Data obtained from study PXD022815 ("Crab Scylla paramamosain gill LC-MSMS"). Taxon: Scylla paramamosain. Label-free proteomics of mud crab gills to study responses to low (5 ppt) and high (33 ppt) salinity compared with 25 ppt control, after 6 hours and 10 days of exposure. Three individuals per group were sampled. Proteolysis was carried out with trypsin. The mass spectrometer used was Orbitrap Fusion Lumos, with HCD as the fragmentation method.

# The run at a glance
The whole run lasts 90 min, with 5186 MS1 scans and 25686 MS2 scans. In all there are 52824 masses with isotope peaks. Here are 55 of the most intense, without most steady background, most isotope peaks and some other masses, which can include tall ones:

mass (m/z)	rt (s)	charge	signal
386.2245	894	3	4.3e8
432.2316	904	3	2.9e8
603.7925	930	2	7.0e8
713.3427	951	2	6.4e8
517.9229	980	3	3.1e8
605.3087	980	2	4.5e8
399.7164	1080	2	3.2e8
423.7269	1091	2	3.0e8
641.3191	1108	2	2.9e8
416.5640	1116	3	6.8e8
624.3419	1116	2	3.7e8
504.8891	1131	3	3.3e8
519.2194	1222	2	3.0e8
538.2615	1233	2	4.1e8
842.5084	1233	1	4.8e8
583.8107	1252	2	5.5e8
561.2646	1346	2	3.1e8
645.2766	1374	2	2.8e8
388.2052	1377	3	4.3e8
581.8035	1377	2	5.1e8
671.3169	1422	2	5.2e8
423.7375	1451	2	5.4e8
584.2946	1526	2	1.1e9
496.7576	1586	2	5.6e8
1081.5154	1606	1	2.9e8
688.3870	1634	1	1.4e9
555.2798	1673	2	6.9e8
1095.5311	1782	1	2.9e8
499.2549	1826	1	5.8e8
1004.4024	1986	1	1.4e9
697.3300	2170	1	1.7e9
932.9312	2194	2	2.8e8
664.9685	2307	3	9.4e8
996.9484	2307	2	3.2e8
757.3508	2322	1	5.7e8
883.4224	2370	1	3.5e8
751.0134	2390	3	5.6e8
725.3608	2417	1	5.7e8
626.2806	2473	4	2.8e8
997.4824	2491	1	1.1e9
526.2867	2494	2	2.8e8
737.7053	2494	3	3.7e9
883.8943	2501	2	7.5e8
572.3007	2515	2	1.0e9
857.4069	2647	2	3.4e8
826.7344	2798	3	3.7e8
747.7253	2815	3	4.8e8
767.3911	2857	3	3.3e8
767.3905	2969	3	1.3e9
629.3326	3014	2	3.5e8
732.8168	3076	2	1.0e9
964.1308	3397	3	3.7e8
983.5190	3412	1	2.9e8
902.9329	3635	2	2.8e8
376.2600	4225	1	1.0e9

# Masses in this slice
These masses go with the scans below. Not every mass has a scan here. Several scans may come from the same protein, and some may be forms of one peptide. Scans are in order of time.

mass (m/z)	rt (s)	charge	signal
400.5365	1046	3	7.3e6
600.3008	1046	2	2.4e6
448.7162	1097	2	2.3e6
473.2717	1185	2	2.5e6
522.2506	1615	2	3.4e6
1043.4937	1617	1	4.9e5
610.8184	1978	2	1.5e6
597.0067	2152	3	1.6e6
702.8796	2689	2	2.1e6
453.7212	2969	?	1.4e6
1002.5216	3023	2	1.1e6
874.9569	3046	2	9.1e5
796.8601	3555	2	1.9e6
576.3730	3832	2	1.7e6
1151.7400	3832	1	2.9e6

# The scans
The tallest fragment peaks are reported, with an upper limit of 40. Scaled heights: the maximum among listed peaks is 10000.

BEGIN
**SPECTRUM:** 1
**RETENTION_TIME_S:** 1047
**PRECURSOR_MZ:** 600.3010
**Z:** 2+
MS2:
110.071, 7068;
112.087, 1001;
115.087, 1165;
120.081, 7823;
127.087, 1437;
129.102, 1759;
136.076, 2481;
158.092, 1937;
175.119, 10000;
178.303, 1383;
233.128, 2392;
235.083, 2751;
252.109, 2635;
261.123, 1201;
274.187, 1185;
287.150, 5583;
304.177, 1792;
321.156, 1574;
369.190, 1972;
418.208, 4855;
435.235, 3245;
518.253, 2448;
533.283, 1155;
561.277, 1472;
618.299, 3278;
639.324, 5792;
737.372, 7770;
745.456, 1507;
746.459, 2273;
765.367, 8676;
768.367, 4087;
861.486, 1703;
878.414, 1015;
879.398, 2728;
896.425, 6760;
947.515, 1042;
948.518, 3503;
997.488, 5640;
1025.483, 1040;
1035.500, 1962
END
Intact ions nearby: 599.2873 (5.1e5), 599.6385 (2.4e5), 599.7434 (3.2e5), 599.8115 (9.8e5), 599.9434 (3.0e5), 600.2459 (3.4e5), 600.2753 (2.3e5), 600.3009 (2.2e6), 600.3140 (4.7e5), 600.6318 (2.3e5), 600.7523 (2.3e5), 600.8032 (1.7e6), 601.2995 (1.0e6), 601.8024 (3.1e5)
Sequence: FRQEGFPYR
ID confidence: 99%
Other contenders: n/a
Peak identities: 112.087 (Imm-R-17), 120.081 (Imm-F), 136.076 (Imm-Y), 158.092 (y_1-17), 175.119 (y_1), 233.128 (int. PY-28), 261.123 (int. PY), 287.150 (b_2-17), 304.177 (b_2), 321.156 (y_2-17), 418.208 (y_3-17), 435.235 (y_3), 518.253 (y_8-17^2), 533.283 (a_4), 561.277 (b_4), 618.299 (b_5), 639.324 (y_5), 737.372 (a_6), 765.367 (b_6), 768.367 (y_6), 878.414 (y_7-18), 879.398 (y_7-17), 896.425 (y_7), 997.488 (a_8), 1025.483 (b_8), 1035.500 (y_8-17)

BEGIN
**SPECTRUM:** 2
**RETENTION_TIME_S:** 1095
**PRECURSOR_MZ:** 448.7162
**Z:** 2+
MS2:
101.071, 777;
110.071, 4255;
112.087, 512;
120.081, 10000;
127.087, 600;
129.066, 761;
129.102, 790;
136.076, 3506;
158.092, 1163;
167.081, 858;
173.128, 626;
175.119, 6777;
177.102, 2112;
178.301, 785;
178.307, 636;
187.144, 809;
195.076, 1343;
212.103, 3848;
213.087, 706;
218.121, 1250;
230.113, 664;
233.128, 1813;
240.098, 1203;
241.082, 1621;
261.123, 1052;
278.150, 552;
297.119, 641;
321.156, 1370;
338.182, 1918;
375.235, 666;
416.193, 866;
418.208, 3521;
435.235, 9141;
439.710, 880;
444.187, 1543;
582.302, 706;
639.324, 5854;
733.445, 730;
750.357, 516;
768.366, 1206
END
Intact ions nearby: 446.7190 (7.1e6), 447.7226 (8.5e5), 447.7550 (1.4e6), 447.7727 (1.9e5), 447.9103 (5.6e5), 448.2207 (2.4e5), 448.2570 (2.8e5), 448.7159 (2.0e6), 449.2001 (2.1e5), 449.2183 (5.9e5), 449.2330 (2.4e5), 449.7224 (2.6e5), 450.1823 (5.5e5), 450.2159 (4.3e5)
Compared with scan 1, this peptide measures about 303.17 Da lighter. Recurring here: that scan's y_1, y_3, y_5 and y_6.
Sequence: QEGFPYR
ID confidence: 99%
Other contenders: n/a
Peak identities: 101.071 (a_1), 112.087 (Imm-R-17), 120.081 (Imm-F), 136.076 (Imm-Y), 158.092 (y_1-17), 175.119 (y_1), 230.113 (a_2), 233.128 (int. PY-28), 240.098 (b_2-18), 241.082 (b_2-17), 261.123 (int. PY), 297.119 (b_3-18), 321.156 (y_2-17), 338.182 (y_2), 418.208 (y_3-17), 435.235 (y_3), 439.710 (parent-18^2), 444.187 (b_4-18), 582.302 (y_4), 639.324 (y_5), 750.357 (y_6-18), 768.366 (y_6)

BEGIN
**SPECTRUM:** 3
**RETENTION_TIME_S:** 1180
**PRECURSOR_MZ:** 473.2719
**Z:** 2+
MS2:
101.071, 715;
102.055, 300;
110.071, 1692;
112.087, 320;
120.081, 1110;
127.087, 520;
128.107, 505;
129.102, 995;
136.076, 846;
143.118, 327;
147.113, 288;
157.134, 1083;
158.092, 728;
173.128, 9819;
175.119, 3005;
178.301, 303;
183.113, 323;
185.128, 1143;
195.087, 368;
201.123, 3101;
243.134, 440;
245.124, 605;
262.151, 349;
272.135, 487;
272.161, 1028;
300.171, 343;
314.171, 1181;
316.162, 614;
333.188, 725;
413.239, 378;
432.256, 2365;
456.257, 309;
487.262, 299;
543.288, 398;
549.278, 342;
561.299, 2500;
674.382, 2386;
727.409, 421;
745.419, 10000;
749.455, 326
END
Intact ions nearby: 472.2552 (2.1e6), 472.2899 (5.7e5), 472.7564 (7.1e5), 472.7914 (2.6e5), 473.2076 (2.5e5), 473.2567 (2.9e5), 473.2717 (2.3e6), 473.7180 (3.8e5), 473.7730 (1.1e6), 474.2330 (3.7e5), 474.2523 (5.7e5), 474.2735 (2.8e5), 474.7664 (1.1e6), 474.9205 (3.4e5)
Sequence: TVALEVASR
ID confidence: 99%
Other contenders: n/a
Peak identities: 102.055 (Imm-E), 112.087 (Imm-R-17), 157.134 (int. AL-28), 158.092 (y_1-17), 173.128 (a_2), 175.119 (y_1), 183.113 (b_2-18), 185.128 (int. AL), 201.123 (b_2), 243.134 (int. LE), 245.124 (y_2-17), 262.151 (y_2), 272.161 (b_3), 314.171 (int. ALE), 316.162 (y_3-17), 333.188 (y_3), 413.239 (int. VALE), 432.256 (y_4), 543.288 (y_5-18), 561.299 (y_5), 674.382 (y_6), 727.409 (y_7-18), 745.419 (y_7)

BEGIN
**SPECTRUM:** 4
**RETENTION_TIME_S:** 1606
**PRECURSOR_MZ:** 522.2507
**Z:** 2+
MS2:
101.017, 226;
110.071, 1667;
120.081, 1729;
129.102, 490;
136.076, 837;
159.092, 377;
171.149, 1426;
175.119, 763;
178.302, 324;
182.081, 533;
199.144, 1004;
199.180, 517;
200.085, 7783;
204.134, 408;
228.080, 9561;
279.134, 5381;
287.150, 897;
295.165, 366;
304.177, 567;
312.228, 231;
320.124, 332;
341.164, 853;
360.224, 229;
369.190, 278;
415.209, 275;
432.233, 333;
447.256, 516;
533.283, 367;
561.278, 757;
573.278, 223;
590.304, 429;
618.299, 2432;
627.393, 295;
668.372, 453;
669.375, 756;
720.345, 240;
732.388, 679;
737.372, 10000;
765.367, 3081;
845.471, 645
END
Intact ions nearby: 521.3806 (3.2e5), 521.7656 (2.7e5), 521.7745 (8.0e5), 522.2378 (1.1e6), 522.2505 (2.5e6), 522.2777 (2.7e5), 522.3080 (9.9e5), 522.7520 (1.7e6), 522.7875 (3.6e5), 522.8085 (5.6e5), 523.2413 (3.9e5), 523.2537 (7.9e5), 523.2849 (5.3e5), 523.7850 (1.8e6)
Relative to scan 1, this peptide measures about 156.10 Da lighter. Shared peaks include that scan's b_2, b_4, b_5 and b_6. Shifted by that mass: scan 1's y_3 to 279.134 (y_2 here).
Sequence: FRQEGFPY
ID confidence: 99%
Other contenders: n/a
Peak identities: 120.081 (Imm-F), 136.076 (Imm-Y), 182.081 (y_1), 279.134 (y_2), 287.150 (b_2-17), 304.177 (b_2), 415.209 (b_3-17), 432.233 (b_3), 533.283 (a_4), 561.278 (b_4), 590.304 (a_5), 618.299 (b_5), 737.372 (a_6), 765.367 (b_6)

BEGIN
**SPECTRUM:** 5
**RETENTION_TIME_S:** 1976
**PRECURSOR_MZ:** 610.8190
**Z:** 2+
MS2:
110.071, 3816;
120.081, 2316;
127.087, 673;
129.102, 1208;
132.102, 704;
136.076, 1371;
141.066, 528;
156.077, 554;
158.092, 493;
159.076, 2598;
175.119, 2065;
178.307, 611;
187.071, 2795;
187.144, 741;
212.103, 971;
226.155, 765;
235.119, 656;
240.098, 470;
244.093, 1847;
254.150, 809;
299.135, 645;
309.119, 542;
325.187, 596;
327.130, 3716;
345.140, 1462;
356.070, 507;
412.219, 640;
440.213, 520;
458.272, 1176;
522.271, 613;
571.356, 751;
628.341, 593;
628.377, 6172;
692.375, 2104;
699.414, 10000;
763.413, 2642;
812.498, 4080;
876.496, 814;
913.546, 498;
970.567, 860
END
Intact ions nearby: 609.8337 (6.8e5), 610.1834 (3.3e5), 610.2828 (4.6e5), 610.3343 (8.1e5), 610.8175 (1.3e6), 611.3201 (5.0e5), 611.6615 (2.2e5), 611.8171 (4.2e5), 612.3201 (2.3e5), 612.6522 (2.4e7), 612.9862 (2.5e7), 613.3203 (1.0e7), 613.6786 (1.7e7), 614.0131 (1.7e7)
Sequence: DAGTIAGLTVM(ox)R
ID confidence: 99%
Other contenders: n/a
Peak identities: 158.092 (y_1-17), 159.076 (a_2), 175.119 (y_1), 187.071 (b_2), 244.093 (b_3), 327.130 (b_4-18), 345.140 (b_4), 440.213 (b_5-18), 458.272 (y_4-64), 522.271 (y_4), 571.356 (y_5-64), 628.377 (y_6-64), 692.375 (y_6), 699.414 (y_7-64), 763.413 (y_7), 812.498 (y_8-64), 876.496 (y_8), 913.546 (y_9-64), 970.567 (y_10-64)

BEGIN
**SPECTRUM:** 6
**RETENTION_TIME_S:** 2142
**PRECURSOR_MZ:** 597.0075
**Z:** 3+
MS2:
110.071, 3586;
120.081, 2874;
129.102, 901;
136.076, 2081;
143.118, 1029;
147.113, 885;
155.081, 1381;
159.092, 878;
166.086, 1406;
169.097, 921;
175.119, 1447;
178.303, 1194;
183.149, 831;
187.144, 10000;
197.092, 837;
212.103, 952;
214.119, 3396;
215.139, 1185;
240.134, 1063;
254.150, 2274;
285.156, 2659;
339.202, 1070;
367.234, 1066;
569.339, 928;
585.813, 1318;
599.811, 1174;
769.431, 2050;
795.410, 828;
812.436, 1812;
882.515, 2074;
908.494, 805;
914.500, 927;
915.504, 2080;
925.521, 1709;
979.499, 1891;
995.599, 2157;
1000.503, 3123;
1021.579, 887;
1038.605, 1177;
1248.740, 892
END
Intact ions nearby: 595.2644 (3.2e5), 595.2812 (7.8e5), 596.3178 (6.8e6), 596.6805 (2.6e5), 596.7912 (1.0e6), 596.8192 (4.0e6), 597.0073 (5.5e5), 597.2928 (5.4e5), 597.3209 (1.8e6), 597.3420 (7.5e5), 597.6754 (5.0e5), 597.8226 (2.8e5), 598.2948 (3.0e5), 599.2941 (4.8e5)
Sequence: VNAVNPGVIITEVHK(carb)R
ID confidence: 35%
Other contenders: n/a
Peak identities: 110.071 (Imm-H), 175.119 (y_1), 197.092 (b_2-17), 214.119 (b_2), 254.150 (int. PGV), 285.156 (b_3), 367.234 (int. PGVI), 569.339 (y_9^2), 795.410 (y_6-17), 812.436 (y_6), 908.494 (y_7-17), 925.521 (y_7), 1021.579 (y_8-17), 1038.605 (y_8)

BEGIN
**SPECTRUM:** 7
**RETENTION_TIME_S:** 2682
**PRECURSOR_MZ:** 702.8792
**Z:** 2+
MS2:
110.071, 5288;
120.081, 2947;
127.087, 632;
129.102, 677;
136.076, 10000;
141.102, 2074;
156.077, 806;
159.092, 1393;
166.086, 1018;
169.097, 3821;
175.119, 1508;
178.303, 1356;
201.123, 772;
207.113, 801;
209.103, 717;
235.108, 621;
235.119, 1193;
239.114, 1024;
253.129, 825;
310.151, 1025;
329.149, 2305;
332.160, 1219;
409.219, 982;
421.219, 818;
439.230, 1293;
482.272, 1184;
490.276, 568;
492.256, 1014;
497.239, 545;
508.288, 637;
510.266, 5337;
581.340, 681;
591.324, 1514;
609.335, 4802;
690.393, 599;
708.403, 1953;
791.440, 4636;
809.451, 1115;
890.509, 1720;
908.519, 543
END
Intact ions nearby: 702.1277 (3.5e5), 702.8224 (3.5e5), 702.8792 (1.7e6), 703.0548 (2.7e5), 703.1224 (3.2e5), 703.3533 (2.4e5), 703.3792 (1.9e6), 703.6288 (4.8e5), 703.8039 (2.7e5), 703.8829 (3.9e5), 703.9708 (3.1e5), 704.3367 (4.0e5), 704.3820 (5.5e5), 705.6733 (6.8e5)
Sequence: TVTHAVVTVPAYF
ID confidence: 99%
Other contenders: n/a
Peak identities: 110.071 (Imm-H), 120.081 (Imm-F), 136.076 (Imm-Y), 141.102 (int. PA-28), 166.086 (y_1), 169.097 (int. PA), 201.123 (b_2), 207.113 (int. AY-28), 209.103 (int. HA), 235.108 (int. AY), 239.114 (int. TH), 310.151 (int. THA), 329.149 (y_2), 332.160 (int. PAY), 409.219 (int. VTHA), 421.219 (b_4-18), 439.230 (b_4), 482.272 (a_5), 492.256 (b_5-18), 497.239 (y_4), 510.266 (b_5), 581.340 (a_6), 591.324 (b_6-18), 609.335 (b_6), 690.393 (b_7-18), 708.403 (b_7), 791.440 (b_8-18), 809.451 (b_8), 890.509 (b_9-18), 908.519 (b_9)

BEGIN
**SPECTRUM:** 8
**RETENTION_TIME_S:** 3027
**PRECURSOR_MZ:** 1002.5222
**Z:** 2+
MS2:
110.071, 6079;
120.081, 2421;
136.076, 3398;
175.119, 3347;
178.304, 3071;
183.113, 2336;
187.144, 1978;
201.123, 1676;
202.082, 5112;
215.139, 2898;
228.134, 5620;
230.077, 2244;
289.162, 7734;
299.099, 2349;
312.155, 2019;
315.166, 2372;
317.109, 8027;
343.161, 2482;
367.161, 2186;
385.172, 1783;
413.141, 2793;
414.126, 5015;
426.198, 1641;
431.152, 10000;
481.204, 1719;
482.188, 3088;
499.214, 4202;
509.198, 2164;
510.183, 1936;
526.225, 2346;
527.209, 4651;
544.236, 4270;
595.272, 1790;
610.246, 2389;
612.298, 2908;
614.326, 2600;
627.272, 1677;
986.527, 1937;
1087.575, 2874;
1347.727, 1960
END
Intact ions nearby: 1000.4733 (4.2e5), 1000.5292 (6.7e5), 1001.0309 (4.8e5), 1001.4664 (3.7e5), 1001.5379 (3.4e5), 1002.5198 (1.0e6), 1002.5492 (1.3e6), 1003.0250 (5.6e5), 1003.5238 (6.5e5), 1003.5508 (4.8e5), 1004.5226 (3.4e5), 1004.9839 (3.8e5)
Sequence: LASENAAFITGTTLPIDGGR
ID confidence: 85%
Other contenders: n/a
Peak identities: 120.081 (Imm-F), 175.119 (y_1), 289.162 (y_3), 614.326 (y_6), 986.527 (y_10), 1087.575 (y_11), 1347.727 (y_13)

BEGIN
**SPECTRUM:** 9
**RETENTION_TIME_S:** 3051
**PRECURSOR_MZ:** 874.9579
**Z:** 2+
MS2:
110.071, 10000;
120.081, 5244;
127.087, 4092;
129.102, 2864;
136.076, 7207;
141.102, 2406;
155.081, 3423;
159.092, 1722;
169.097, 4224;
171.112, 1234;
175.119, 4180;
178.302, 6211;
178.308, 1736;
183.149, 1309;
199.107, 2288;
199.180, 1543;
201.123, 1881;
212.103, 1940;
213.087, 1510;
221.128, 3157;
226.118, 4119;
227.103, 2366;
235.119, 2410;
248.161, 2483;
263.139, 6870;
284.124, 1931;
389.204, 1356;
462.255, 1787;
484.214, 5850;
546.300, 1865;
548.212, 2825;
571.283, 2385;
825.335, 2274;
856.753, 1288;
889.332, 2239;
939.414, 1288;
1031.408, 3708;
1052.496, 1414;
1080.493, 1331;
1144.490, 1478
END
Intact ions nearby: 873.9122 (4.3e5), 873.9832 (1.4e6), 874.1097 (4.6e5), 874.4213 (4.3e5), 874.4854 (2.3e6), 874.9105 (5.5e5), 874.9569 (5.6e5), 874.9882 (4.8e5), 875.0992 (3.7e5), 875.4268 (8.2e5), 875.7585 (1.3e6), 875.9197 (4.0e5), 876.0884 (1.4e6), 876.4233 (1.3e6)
Sequence: TFGPESTGANLLVDVTK
ID confidence: 55%
Other contenders: n/a
Peak identities: 120.081 (Imm-F), 129.102 (y_1-18), 221.128 (a_2), 248.161 (y_2), 462.255 (y_4)

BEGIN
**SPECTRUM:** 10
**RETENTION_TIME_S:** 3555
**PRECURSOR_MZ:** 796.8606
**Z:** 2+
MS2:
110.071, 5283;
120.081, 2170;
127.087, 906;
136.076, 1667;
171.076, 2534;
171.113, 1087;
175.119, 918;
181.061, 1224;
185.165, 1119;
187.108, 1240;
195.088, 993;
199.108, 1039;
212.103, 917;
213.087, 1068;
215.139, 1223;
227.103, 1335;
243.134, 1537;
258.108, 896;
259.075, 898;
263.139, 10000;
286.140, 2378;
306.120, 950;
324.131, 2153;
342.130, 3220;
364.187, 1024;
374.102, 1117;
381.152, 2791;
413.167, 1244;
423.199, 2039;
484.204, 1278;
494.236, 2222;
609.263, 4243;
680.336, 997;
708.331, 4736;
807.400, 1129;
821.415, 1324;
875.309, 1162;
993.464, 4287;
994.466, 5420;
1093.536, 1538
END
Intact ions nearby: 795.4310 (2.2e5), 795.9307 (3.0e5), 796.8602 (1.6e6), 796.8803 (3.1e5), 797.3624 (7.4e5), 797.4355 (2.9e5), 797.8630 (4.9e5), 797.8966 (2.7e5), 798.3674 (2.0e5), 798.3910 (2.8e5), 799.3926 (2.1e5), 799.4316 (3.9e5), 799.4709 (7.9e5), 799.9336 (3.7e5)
Sequence: EM(ox)DPEDAALLQTPF
ID confidence: 60%
Other contenders: n/a
Peak identities: 120.081 (Imm-F), 213.087 (b_2-64), 259.075 (b_2-18), 263.139 (y_2), 364.187 (y_3), 374.102 (b_3-18), 875.309 (b_8)

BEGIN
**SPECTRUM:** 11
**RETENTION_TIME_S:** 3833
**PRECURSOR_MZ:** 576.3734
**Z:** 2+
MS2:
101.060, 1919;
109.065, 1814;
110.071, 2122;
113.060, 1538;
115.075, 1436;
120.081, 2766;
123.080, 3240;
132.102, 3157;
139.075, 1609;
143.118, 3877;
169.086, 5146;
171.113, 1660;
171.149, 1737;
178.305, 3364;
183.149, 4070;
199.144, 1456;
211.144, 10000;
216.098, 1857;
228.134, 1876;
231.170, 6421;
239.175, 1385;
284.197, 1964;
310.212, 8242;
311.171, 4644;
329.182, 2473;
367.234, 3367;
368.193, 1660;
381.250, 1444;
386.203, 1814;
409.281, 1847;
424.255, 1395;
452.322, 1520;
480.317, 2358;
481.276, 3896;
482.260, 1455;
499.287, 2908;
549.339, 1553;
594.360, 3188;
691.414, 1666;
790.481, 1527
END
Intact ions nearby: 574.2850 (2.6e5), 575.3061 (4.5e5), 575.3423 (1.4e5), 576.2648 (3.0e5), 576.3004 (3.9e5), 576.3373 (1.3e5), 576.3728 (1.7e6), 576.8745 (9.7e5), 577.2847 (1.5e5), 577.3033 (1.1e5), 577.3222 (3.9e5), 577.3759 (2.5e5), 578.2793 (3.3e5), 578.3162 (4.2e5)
Sequence: GIINTIPLVVL
ID confidence: 99%
Other contenders: n/a
Peak identities: 132.102 (y_1), 143.118 (a_2), 171.113 (b_2), 231.170 (y_2), 284.197 (b_3), 310.212 (int. PLV), 311.171 (int. INT-18), 329.182 (int. INT), 409.281 (int. PLVV), 481.276 (b_5-18), 482.260 (b_5-17), 499.287 (b_5), 594.360 (b_6-18), 691.414 (b_7-18)

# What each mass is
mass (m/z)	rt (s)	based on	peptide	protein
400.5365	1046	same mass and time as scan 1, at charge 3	FRQEGFPYR	Clotting protein (A0A3G1VUM8)
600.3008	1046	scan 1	FRQEGFPYR	Clotting protein (A0A3G1VUM8)
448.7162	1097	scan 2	QEGFPYR	Clotting protein (A0A3G1VUM8)
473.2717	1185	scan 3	TVALEVASR	Ketoreductase domain-containing protein (A0AAW0UNY0)
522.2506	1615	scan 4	FRQEGFPY	Clotting protein (A0A3G1VUM8)
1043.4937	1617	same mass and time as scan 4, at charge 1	FRQEGFPY	Clotting protein (A0A3G1VUM8)
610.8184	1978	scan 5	DAGTIAGLTVM(ox)R	Uncharacterized protein (A0AAW0TKQ4)
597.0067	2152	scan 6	VNAVNPGVIITEVHK(carb)R (only a guess)	Ketoreductase domain-containing protein (A0AAW0UNY0), if the peptide is right
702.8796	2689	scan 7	TVTHAVVTVPAYF	Uncharacterized protein (A0AAW0TKQ4)
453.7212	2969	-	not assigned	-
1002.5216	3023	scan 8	LASENAAFITGTTLPIDGGR	Ketoreductase domain-containing protein (A0AAW0UNY0)
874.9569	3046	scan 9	TFGPESTGANLLVDVTK (uncertain)	Tr-type G domain-containing protein (A0AAW0T569), if the peptide is right
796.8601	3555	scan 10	EM(ox)DPEDAALLQTPF (uncertain)	Clotting protein (A0A3G1VUM8), if the peptide is right
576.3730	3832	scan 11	GIINTIPLVVL	Clotting protein (A0A3G1VUM8)
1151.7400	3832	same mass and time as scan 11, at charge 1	GIINTIPLVVL	Clotting protein (A0A3G1VUM8)

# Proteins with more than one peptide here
- Scans 1, 2, 4 and 11: 4 peptides of Clotting protein (A0A3G1VUM8). These scans cover residues 84-92 and 133-143 of its 1537 residues. Scan 10 may belong here too.
- Scans 3 and 8: 2 peptides of Ketoreductase domain-containing protein (O3P69_001147, A0AAW0UNY0). These scans cover residues 175-183 and 239-258 of its 264 residues. Scan 6 may belong here too.
- Scans 5 and 7: 2 peptides of Uncharacterized protein (O3P69_017992, A0AAW0TKQ4). These scans cover residues 205-217 and 227-238 of its 695 residues.